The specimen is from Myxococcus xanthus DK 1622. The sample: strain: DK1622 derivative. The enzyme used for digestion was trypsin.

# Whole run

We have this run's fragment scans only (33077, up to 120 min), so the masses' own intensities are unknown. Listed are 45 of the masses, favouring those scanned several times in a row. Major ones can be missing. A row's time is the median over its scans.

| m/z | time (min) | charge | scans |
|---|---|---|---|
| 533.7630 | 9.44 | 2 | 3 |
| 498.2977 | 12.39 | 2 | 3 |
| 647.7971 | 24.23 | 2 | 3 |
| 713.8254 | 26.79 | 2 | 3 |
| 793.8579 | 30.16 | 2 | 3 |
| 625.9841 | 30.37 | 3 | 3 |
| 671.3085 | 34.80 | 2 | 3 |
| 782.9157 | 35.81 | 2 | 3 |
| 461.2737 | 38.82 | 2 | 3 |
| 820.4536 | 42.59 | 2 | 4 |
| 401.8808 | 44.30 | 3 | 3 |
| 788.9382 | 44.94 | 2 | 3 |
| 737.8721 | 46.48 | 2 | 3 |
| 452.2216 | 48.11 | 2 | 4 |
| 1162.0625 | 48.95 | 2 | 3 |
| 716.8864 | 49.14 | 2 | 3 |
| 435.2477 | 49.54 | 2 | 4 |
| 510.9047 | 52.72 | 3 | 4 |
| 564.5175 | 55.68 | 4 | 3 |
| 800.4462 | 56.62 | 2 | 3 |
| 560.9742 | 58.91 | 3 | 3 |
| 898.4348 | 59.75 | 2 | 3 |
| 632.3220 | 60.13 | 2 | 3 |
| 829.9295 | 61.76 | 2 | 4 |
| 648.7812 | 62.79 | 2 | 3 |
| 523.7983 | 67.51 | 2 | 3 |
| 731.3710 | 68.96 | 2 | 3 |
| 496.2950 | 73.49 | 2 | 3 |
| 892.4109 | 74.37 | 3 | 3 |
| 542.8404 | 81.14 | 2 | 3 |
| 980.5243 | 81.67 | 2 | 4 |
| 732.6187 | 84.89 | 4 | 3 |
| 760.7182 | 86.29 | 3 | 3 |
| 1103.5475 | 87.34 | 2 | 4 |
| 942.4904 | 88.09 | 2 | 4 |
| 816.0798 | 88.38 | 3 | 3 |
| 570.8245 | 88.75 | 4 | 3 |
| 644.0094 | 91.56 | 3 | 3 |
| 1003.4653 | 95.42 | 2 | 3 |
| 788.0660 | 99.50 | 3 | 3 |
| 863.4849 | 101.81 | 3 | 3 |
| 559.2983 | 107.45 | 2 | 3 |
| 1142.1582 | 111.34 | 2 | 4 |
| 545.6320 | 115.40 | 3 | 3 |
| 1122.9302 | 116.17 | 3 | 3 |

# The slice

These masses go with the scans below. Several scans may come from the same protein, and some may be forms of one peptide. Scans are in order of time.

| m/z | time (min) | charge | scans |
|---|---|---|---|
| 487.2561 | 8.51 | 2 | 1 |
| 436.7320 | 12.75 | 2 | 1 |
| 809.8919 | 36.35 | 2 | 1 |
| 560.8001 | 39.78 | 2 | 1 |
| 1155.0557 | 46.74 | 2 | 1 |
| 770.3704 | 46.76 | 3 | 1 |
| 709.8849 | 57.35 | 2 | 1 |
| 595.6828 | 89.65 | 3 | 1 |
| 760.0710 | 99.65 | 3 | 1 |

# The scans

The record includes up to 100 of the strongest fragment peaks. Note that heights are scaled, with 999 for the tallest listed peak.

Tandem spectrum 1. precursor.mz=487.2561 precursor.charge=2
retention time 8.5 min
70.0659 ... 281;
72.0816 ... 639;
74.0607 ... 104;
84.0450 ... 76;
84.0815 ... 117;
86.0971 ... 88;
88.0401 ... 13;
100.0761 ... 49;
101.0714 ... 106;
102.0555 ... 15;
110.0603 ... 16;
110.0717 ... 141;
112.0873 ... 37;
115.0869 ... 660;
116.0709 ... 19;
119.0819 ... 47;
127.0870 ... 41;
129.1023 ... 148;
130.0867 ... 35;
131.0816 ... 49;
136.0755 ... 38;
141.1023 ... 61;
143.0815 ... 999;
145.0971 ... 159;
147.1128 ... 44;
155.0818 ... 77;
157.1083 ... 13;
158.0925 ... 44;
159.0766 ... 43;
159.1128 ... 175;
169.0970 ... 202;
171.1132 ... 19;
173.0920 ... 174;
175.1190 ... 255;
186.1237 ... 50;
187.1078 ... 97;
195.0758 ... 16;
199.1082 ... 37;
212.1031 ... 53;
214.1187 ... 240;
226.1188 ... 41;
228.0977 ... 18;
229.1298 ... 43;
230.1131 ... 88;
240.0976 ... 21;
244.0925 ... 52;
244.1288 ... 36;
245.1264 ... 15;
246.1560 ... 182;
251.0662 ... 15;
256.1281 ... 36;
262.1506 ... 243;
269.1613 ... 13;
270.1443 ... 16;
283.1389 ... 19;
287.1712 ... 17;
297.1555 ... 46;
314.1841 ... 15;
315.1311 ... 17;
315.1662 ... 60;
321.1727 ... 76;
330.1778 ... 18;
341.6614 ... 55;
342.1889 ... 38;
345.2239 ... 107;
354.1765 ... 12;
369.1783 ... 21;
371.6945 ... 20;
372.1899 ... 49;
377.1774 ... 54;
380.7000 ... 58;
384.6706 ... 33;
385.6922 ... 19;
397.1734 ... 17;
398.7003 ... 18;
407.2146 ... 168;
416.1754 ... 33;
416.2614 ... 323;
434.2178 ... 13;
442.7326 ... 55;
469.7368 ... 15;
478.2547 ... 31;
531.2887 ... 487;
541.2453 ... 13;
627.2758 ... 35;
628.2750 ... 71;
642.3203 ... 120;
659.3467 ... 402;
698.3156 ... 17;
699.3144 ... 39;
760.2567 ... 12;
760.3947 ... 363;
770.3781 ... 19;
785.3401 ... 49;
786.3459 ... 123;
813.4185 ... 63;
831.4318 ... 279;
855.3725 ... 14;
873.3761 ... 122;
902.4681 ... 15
What it could be:
  AAATQDAVAR (prob. 99%)
What each peak is: 72.0816 is imm. V; 74.0607 is imm. T; 84.0450 is imm. Q-NH3; 88.0401 is imm. D; 101.0714 is imm. Q; 112.0873 is imm. R-NH3; 115.0869 is a2+; 143.0815 is b2+; 145.0971 is internal AT-CO; 155.0818 is internal AT-H2O; 157.1083 is y1-H2O+; 158.0925 is y1-NH3+; 171.1132 is internal AV; 173.0920 is internal AT; 175.1190 is y1+; 186.1237 is a3+; 212.1031 is internal TQ-H2O; 214.1187 is b3+; 226.1188 is internal AAT-H2O; 229.1298 is y2-NH3+; 230.1131 is internal TQ; 244.0925 is internal QD; 244.1288 is internal AAT; 246.1560 is y2+; 287.1712 is a4+; 297.1555 is b4-H2O+; 315.1311 is internal QDA; 315.1662 is b4+; 321.1727 is y6-H2O++; 330.1778 is y6++; 345.2239 is y3+; 371.6945 is y7-H2O++; 372.1899 is y7-NH3++; 380.7000 is y7++; 407.2146 is y8-H2O++; 416.1754 is internal ATQD; 416.2614 is y4+; 442.7326 is y9-H2O++; 478.2547 is precursor-H2O++; 531.2887 is y5+; 642.3203 is y6-NH3+; 659.3467 is y6+; 760.3947 is y7+; 813.4185 is y8-H2O+; 831.4318 is y8+; 902.4681 is y9+

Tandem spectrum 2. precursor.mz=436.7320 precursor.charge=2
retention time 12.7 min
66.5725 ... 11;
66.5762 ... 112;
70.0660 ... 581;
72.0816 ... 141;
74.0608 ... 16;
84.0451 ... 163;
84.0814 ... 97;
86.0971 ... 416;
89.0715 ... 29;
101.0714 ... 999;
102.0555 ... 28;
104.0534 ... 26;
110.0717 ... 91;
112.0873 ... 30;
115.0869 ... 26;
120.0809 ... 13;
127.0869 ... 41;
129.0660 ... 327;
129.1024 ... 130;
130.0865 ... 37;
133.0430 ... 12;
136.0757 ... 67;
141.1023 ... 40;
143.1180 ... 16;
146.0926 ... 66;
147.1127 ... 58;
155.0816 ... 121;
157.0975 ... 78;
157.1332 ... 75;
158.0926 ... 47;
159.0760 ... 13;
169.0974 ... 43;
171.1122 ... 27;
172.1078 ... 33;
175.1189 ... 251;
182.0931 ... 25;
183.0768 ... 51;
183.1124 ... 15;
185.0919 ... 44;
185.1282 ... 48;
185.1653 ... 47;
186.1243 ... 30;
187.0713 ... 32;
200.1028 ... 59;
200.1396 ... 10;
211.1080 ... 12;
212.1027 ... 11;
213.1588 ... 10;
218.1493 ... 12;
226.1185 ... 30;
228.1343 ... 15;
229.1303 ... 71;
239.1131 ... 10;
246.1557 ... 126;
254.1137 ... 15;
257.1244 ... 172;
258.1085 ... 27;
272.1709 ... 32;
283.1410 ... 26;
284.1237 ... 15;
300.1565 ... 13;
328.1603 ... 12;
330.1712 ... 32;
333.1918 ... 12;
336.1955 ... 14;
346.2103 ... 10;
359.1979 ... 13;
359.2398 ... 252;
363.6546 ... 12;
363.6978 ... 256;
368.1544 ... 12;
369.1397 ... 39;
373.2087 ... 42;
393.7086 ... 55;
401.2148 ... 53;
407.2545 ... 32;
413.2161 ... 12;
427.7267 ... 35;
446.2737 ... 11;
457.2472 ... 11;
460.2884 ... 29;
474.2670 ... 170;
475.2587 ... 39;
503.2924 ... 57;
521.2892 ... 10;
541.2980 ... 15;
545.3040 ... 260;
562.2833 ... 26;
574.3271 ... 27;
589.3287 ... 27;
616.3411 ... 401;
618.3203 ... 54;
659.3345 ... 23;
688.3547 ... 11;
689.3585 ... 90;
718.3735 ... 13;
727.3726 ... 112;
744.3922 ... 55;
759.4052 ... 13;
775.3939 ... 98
What it could be:
  GAQAADLAR (prob. 99%)
What each peak is: 84.0451 is imm. Q-NH3; 86.0971 is imm. L/I; 101.0714 is a2+; 112.0873 is imm. R-NH3; 129.0660 is b2+; 157.1332 is internal LA-CO; 158.0926 is y1-NH3+; 159.0760 is internal AD-CO; 172.1078 is internal AQ-CO; 175.1189 is y1+; 185.1282 is internal LA; 187.0713 is internal AD; 200.1028 is internal AQ; 229.1303 is a3+; 239.1131 is b3-H2O+; 246.1557 is y2+; 257.1244 is b3+; 258.1085 is internal AAD; 300.1565 is internal ADL; 328.1603 is b4+; 359.2398 is y3+; 363.6978 is y7-H2O++; 427.7267 is precursor-H2O++; 474.2670 is y4+; 545.3040 is y5+; 616.3411 is y6+; 727.3726 is y7-NH3+; 744.3922 is y7+

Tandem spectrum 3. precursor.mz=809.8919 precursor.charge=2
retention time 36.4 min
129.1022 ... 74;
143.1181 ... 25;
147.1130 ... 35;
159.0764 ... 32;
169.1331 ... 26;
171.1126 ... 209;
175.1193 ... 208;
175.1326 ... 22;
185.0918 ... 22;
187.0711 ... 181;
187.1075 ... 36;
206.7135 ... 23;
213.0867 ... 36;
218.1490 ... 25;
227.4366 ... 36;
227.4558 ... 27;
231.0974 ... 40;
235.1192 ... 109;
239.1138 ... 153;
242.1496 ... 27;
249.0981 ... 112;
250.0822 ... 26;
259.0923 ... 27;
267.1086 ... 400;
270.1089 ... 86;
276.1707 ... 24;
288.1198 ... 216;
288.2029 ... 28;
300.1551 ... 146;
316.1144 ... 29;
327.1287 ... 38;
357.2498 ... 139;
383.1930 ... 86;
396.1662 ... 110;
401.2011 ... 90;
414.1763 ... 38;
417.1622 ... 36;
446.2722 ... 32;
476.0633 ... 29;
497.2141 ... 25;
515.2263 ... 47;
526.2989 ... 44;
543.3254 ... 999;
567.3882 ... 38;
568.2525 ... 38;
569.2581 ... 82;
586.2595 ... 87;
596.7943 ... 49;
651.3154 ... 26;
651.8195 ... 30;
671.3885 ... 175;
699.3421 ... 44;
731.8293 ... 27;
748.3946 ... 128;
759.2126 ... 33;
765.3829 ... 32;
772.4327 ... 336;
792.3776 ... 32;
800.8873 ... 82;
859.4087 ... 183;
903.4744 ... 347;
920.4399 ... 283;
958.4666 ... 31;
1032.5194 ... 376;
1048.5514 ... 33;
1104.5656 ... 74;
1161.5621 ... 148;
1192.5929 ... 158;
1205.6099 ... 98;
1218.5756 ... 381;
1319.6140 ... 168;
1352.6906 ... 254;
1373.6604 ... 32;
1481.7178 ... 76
What it could be:
  LGETGEEMTQPGTIR (prob. 99%)
What each peak is: 143.1181 is a2+; 159.0764 is internal TG; 171.1126 is b2+; 175.1193 is y1+; 187.0711 is internal GE; 213.0867 is internal ET-H2O; 231.0974 is internal ET; 259.0923 is internal EE; 270.1089 is internal GET-H2O; 288.1198 is internal GET; 288.2029 is y2+; 300.1551 is b3+; 316.1144 is internal GEE; 383.1930 is b4-H2O+; 401.2011 is b4+; 417.1622 is internal ETGE; 446.2722 is y4+; 526.2989 is y5-NH3+; 543.3254 is y5+; 569.2581 is b6-H2O+; 651.3154 is y12-H2O++; 651.8195 is y12-H2O++ isotope; 671.3885 is y6+; 772.4327 is y7+; 800.8873 is precursor-H2O++; 903.4744 is y8+; 1032.5194 is y9+; 1161.5621 is y10+; 1218.5756 is y11+; 1319.6140 is y12+

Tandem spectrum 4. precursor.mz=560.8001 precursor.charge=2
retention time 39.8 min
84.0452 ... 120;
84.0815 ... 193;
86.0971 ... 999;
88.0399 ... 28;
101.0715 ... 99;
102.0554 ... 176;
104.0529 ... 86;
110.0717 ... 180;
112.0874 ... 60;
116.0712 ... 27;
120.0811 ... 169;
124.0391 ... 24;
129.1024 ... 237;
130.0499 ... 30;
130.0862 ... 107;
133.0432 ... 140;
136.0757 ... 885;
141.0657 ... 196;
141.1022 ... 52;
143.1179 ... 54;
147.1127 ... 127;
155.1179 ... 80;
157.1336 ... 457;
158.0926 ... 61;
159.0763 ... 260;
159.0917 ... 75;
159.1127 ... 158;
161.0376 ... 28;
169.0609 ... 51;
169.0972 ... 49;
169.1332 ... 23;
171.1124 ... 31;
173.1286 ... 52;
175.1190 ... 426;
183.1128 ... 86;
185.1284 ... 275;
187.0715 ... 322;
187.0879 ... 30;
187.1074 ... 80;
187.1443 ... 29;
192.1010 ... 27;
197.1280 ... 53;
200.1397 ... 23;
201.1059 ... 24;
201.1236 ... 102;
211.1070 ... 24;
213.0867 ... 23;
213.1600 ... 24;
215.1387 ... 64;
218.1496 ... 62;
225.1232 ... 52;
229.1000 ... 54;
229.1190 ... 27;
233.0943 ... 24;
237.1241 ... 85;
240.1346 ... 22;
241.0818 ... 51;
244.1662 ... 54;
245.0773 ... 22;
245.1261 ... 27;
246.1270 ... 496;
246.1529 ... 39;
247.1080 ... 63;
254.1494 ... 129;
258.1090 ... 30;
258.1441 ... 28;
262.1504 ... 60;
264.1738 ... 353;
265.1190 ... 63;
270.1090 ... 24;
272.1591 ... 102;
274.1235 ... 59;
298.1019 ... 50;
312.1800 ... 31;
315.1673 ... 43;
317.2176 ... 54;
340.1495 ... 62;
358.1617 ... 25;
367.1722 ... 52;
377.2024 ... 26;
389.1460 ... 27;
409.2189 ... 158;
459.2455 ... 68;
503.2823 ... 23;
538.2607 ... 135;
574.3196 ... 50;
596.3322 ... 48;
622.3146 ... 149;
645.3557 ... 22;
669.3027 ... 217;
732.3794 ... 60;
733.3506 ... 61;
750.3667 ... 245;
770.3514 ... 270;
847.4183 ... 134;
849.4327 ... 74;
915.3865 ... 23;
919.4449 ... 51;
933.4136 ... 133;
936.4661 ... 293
What it could be:
  ALSVQYFHR (prob. 99%)
What each peak is: 84.0452 is imm. Q-NH3; 86.0971 is imm. L/I; 101.0715 is imm. Q; 110.0717 is imm. H; 112.0874 is imm. R-NH3; 120.0811 is imm. F; 136.0757 is imm. Y; 157.1336 is a2+; 158.0926 is y1-NH3+; 159.1127 is internal SV-CO; 169.0972 is internal SV-H2O; 173.1286 is internal LS-CO; 175.1190 is y1+; 183.1128 is internal LS-H2O; 185.1284 is b2+; 187.1074 is internal SV; 201.1236 is internal LS; 244.1662 is a3+; 254.1494 is b3-H2O+; 272.1591 is b3+; 312.1800 is y2+; 315.1673 is internal SVQ; 367.1722 is y5-NH3++; 459.2455 is y3+; 622.3146 is y4+; 733.3506 is y5-NH3+; 750.3667 is y5+; 849.4327 is y6+; 919.4449 is y7-NH3+; 936.4661 is y7+
Looks chimeric with: GEYTMEFSR (2+), giving 187.0715 is b2+; 262.1504 is y2+; 409.2189 is y3+; 538.2607 is y4+; 669.3027 is y5+; 770.3514 is y6+; 933.4136 is y7+

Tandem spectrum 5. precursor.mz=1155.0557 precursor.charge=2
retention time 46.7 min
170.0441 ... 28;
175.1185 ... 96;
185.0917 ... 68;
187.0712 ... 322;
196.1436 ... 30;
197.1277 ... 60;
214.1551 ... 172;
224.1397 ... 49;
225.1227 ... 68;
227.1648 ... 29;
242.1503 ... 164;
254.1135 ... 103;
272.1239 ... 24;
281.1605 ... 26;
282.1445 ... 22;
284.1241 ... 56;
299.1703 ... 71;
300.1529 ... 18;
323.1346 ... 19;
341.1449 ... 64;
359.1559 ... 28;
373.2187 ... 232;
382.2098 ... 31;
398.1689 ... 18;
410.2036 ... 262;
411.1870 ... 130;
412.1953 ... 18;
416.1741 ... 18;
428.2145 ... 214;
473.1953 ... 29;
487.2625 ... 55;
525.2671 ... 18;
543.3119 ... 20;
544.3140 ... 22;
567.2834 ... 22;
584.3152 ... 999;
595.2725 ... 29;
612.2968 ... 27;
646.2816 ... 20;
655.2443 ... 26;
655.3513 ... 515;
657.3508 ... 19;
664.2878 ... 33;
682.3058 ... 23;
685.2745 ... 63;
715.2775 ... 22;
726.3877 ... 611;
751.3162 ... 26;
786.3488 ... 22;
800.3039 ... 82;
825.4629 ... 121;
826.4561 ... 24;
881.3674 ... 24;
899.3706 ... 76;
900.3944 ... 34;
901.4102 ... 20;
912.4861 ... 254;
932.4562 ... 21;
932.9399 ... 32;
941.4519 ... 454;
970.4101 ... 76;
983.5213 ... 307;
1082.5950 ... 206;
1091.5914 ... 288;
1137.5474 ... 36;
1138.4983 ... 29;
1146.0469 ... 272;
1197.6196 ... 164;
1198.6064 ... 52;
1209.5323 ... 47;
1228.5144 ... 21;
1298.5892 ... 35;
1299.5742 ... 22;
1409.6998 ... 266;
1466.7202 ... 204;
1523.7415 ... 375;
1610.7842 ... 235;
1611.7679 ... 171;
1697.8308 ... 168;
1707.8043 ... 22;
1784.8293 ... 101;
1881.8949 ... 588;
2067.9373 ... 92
What it could be:
  QLGEPSSSGGPDDVASVAAPNPTR (prob. 99%)
What each peak is: 175.1185 is y1+; 185.0917 is internal PS; 187.0712 is internal GE; 214.1551 is a2+; 224.1397 is b2-H2O+; 225.1227 is b2-NH3+; 242.1503 is b2+; 254.1135 is internal PSS-H2O; 272.1239 is internal PSS; 281.1605 is b3-H2O+; 282.1445 is b3-NH3+; 284.1241 is internal GEP; 299.1703 is b3+; 300.1529 is internal LGE; 359.1559 is internal PSSS; 373.2187 is y3+; 410.2036 is b4-H2O+; 411.1870 is b4-NH3+; 416.1741 is internal PSSSG; 428.2145 is b4+; 473.1953 is internal PSSSGG; 487.2625 is y4+; 525.2671 is b5+; 567.2834 is y5-NH3+; 584.3152 is y5+; 595.2725 is b6-NH3+; 612.2968 is b6+; 655.3513 is y6+; 682.3058 is b7-NH3+; 726.3877 is y7+; 825.4629 is y8+; 900.3944 is b10+; 912.4861 is y9+; 932.4562 is y20-H2O++; 932.9399 is y20-NH3++; 941.4519 is y20++; 983.5213 is y10+; 1082.5950 is y11+; 1146.0469 is precursor-H2O++; 1197.6196 is y12+; 1409.6998 is y14+; 1466.7202 is y15+; 1523.7415 is y16+; 1610.7842 is y17+; 1784.8293 is y19+; 1881.8949 is y20+; 2067.9373 is y22+

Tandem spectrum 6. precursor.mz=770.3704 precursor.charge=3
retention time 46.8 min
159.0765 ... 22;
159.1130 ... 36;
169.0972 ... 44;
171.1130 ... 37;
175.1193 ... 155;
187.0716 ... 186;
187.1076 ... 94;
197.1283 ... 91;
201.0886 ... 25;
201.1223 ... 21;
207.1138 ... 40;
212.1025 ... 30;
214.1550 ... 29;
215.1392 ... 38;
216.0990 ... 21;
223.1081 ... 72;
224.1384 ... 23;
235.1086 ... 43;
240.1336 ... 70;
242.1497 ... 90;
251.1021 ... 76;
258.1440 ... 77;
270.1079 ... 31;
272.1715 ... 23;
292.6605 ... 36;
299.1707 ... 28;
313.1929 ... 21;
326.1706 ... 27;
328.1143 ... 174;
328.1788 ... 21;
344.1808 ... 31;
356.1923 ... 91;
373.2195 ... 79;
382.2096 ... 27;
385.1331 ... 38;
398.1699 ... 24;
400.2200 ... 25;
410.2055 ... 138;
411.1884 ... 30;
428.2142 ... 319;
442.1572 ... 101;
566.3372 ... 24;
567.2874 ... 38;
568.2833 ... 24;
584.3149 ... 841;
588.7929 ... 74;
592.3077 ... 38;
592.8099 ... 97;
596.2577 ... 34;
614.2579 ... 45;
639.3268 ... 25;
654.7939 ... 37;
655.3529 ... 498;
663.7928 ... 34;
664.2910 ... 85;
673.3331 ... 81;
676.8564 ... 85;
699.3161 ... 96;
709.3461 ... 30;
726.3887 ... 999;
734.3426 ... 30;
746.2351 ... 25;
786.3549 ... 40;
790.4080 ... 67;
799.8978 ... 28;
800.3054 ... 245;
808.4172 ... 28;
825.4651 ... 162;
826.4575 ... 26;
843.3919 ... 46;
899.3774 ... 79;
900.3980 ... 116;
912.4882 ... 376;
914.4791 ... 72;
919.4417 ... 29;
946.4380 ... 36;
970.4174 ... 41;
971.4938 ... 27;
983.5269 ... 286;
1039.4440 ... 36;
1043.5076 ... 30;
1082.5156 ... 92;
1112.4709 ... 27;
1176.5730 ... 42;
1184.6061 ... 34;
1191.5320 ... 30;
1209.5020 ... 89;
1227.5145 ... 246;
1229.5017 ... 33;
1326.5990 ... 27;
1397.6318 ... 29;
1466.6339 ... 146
Same neutral mass as scan 5, in a different charge state and at about the same time. Shared peaks include scan 5's y1+, y3+, y5+, y6+, y7+, y8+, y9+ and y10+.
What it could be:
  QLGEPSSSGGPDDVASVAAPNPTR (prob. 99%)
What each peak is: 159.0765 is internal AS; 159.1130 is internal SV-CO; 169.0972 is internal AP; 171.1130 is internal LG; 175.1193 is y1+; 187.0716 is internal GE; 187.1076 is internal SV; 212.1025 is internal PN; 214.1550 is a2+; 224.1384 is b2-H2O+; 240.1336 is internal AAP; 242.1497 is b2+; 258.1440 is internal VAS; 270.1079 is internal GPD; 292.6605 is y5++; 299.1707 is b3+; 328.1143 is internal PDD; 328.1788 is y6++; 356.1923 is y3-NH3+; 373.2195 is y3+; 385.1331 is internal GPDD; 400.2200 is a4+; 410.2055 is b4-H2O+; 411.1884 is b4-NH3+; 428.2142 is b4+; 567.2874 is y5-NH3+; 584.3149 is y5+; 655.3529 is y6+; 726.3887 is y7+; 786.3549 is b8+; 825.4651 is y8+; 843.3919 is b9+; 900.3980 is b10+; 912.4882 is y9+; 983.5269 is y10+; 1082.5156 is y23-NH3++; 1112.4709 is b12+; 1209.5020 is b13-H2O+; 1227.5145 is b13+; 1326.5990 is b14+; 1397.6318 is b15+; 1466.6339 is b16-H2O+

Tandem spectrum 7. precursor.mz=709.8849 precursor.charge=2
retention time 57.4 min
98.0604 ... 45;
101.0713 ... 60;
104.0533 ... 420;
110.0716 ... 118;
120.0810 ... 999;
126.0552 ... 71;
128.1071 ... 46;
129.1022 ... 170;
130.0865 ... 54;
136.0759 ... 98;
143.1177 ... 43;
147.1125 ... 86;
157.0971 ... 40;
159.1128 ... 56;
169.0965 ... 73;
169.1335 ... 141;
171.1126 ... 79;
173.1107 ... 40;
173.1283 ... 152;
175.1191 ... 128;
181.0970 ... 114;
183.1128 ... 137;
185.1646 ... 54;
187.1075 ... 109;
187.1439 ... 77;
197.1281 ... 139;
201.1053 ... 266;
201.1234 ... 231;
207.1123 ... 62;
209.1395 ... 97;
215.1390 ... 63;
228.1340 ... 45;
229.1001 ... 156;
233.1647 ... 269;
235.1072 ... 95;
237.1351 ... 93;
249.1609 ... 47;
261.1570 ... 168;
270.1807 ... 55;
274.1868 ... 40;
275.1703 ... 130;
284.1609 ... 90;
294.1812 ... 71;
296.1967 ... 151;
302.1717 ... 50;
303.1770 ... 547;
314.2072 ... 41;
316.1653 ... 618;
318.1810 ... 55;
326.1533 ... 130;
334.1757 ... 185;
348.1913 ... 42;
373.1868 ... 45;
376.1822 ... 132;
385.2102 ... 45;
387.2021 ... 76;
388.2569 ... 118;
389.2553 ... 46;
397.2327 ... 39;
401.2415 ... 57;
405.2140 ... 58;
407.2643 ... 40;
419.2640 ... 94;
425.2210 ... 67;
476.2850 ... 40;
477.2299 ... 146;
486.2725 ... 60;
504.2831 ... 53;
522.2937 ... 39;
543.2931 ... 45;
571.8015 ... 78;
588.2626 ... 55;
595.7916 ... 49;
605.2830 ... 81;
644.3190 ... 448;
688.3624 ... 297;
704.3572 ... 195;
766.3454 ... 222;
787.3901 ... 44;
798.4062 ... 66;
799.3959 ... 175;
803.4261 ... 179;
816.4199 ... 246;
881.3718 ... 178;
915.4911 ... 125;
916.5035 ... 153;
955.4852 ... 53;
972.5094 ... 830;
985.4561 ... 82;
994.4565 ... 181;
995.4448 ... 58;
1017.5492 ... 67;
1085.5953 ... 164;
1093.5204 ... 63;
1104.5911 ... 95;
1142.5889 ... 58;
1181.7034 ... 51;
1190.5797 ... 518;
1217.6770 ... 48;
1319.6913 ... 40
What it could be:
  VSFIGVQGNELGAK (prob. 99%)
What each peak is: 101.0713 is imm. Q; 120.0810 is imm. F; 129.1022 is y1-H2O+; 130.0865 is y1-NH3+; 147.1125 is y1+; 159.1128 is a2+; 169.0965 is b2-H2O+; 187.1075 is b2+; 201.1234 is y2-NH3+; 270.1807 is internal IGV; 275.1703 is y3+; 316.1653 is b3-H2O+; 318.1810 is internal FIG; 334.1757 is b3+; 348.1913 is internal SFI; 388.2569 is y4+; 405.2140 is internal SFIG; 476.2850 is a5+; 486.2725 is b5-H2O+; 504.2831 is b5+; 688.3624 is y7+; 798.4062 is y8-H2O+; 799.3959 is y8-NH3+; 816.4199 is y8+; 915.4911 is y9+; 955.4852 is y10-NH3+; 972.5094 is y10+; 1085.5953 is y11+; 1319.6913 is y13+
Looks chimeric with: MPPVIDGFSGDQR (2+), giving 175.1191 is y1+; 229.1001 is b2+; 303.1770 is y2+; 326.1533 is b3+; 425.2210 is b4+; 766.3454 is y7+; 881.3718 is y8+; 994.4565 is y9+; 1093.5204 is y10+; 1190.5797 is y11+

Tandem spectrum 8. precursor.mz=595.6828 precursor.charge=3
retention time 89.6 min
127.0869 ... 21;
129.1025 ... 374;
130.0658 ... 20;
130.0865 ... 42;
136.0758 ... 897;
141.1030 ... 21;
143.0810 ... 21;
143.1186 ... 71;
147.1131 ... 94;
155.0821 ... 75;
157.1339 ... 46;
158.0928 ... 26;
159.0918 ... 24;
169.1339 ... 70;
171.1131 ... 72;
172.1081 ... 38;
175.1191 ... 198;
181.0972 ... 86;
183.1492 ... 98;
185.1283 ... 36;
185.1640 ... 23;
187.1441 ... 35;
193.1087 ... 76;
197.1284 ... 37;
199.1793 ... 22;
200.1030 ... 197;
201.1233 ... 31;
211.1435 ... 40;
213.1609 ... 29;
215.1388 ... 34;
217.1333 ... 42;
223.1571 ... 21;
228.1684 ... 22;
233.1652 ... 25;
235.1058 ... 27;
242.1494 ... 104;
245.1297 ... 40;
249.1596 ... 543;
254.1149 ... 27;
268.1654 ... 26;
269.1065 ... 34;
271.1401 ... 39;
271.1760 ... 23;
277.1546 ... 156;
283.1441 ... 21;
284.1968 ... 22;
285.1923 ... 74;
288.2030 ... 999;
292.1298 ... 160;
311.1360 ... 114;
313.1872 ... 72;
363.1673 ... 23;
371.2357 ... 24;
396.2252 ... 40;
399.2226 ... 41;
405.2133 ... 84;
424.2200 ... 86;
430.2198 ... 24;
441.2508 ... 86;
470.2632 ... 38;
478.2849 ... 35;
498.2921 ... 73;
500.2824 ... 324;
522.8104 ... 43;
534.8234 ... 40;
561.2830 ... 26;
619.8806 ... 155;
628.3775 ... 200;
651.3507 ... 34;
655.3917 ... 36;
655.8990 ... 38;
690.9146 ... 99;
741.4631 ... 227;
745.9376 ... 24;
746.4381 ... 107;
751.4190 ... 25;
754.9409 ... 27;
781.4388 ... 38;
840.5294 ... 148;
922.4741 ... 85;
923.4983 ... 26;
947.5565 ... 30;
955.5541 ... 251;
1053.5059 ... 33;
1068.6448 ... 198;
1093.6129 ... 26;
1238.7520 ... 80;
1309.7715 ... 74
What it could be:
  IYQAAGLLDVLKPDLR (prob. 99%)
What each peak is: 136.0758 is imm. Y; 143.0810 is internal AA; 143.1186 is internal GL-CO; 158.0928 is y1-NH3+; 171.1131 is internal GL; 172.1081 is internal QA-CO; 175.1191 is y1+; 185.1640 is internal VL-CO; 200.1030 is internal QA; 213.1609 is internal VL; 242.1494 is internal AGL; 249.1596 is a2+; 271.1401 is internal QAA; 271.1760 is y2-NH3+; 277.1546 is b2+; 284.1968 is internal GLL; 288.2030 is y2+; 292.1298 is internal YQ; 313.1872 is internal AAGL; 363.1673 is internal YQA; 371.2357 is y6++; 399.2226 is internal GLLD; 405.2133 is b3+; 478.2849 is y8++; 500.2824 is y4+; 534.8234 is y9++; 619.8806 is y11++; 628.3775 is y5+; 655.3917 is y12++; 655.8990 is y12++ isotope; 690.9146 is y13++; 741.4631 is y6+; 745.9376 is y14-H2O++; 746.4381 is y14-NH3++; 754.9409 is y14++; 840.5294 is y7+; 955.5541 is y8+; 1068.6448 is y9+; 1238.7520 is y11+; 1309.7715 is y12+

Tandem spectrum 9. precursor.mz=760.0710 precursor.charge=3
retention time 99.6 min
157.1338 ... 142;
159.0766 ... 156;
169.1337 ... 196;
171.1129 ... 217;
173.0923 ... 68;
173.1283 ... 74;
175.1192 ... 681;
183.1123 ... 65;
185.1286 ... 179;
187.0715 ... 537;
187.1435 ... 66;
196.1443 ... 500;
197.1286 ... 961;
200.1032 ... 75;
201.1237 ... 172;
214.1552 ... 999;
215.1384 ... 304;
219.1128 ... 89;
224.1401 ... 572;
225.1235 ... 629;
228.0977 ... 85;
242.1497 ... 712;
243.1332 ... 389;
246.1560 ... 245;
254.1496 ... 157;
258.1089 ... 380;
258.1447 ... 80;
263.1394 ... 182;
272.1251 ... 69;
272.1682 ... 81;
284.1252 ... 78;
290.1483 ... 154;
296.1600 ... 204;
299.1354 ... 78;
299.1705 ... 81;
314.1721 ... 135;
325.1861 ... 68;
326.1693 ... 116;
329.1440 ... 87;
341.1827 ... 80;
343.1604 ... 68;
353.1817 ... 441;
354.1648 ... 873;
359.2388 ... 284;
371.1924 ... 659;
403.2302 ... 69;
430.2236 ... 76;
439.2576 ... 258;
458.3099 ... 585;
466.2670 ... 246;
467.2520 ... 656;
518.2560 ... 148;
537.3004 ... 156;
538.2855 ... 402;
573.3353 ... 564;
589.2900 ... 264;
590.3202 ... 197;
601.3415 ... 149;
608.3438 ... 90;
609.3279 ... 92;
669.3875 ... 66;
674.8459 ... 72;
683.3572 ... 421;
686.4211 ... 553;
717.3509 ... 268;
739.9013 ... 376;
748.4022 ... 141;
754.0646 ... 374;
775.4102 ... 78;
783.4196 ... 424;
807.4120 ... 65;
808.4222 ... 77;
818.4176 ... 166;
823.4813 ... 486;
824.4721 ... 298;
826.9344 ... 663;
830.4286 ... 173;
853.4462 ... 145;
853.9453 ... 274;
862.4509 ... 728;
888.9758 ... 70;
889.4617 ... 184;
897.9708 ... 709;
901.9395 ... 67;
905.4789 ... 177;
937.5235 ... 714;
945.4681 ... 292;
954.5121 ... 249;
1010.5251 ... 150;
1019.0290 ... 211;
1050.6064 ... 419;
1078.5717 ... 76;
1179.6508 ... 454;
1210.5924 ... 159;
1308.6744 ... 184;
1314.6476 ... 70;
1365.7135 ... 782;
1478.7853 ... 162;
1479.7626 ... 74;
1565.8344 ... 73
What it could be:
  QLELAASSLGEELNHLDVLAR (prob. 99%)
What each peak is: 157.1338 is internal LA-CO; 159.0766 is internal AS; 171.1129 is internal LG; 173.1283 is internal SL-CO; 175.1192 is y1+; 183.1123 is internal SL-H2O; 185.1286 is internal LA; 187.0715 is internal GE; 201.1237 is internal SL; 214.1552 is a2+; 215.1384 is internal LE-CO; 224.1401 is b2-H2O+; 225.1235 is b2-NH3+; 242.1497 is b2+; 243.1332 is internal LE; 246.1560 is y2+; 258.1447 is internal SLG; 296.1600 is internal ELA-H2O; 314.1721 is internal ELA; 353.1817 is b3-H2O+; 354.1648 is b3-NH3+; 359.2388 is y3+; 371.1924 is b3+; 458.3099 is y4+; 466.2670 is b4-H2O+; 467.2520 is b4-NH3+; 537.3004 is b5-H2O+; 538.2855 is b5-NH3+; 573.3353 is y5+; 590.3202 is y10++; 608.3438 is b6-H2O+; 609.3279 is b6-NH3+; 669.3875 is y6-NH3+; 674.8459 is y12-NH3++; 683.3572 is y12++; 686.4211 is y6+; 739.9013 is y13++; 754.0646 is precursor-H2O+++; 783.4196 is y14++; 818.4176 is y15-NH3++; 823.4813 is y7+; 826.9344 is y15++; 853.4462 is b16++; 853.9453 is y16-NH3++; 862.4509 is y16++; 888.9758 is y17-H2O++; 889.4617 is y17-NH3++; 897.9708 is y17++; 901.9395 is b17-H2O++; 937.5235 is y8+; 954.5121 is y18++; 1010.5251 is y19-NH3++; 1019.0290 is y19++; 1050.6064 is y9+; 1179.6508 is y10+; 1210.5924 is b12-H2O+; 1308.6744 is y11+; 1365.7135 is y12+; 1478.7853 is y13+; 1565.8344 is y14+

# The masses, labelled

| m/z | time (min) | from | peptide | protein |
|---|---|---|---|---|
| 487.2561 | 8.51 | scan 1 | AAATQDAVAR | Uncharacterized protein (Q1DFU8) |
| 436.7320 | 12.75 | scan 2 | GAQAADLAR | Uncharacterized protein (Q1DFU8) |
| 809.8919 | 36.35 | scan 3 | LGETGEEMTQPGTIR | FAD-binding monooxygenase, PheA/TfdB family (Q1DBX7) |
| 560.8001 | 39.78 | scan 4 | ALSVQYFHR | Uncharacterized protein (Q1DFU8) |
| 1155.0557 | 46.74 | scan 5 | QLGEPSSSGGPDDVASVAAPNPTR | Uncharacterized protein (Q1DFU8) |
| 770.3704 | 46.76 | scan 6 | QLGEPSSSGGPDDVASVAAPNPTR | Uncharacterized protein (Q1DFU8) |
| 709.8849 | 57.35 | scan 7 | VSFIGVQGNELGAK | Uncharacterized protein (Q1DFU8) |
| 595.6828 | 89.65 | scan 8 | IYQAAGLLDVLKPDLR | FAD-binding monooxygenase, PheA/TfdB family (Q1DBX7) |
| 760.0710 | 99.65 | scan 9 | QLELAASSLGEELNHLDVLAR | Uncharacterized protein (Q1DFU8) |

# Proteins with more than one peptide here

- Scans 1, 2, 4, 5, 6, 7 and 9: 6 peptides of Uncharacterized protein (MXAN_0193, Q1DFU8). These scans cover residues 2-10, 263-272, 274-294, 315-337 and 341-364 of its 367 residues.
- Scans 3 and 8: 2 peptides of FAD-binding monooxygenase, PheA/TfdB family (MXAN_1594, Q1DBX7). These scans cover residues 58-73 and 234-248 of its 525 residues.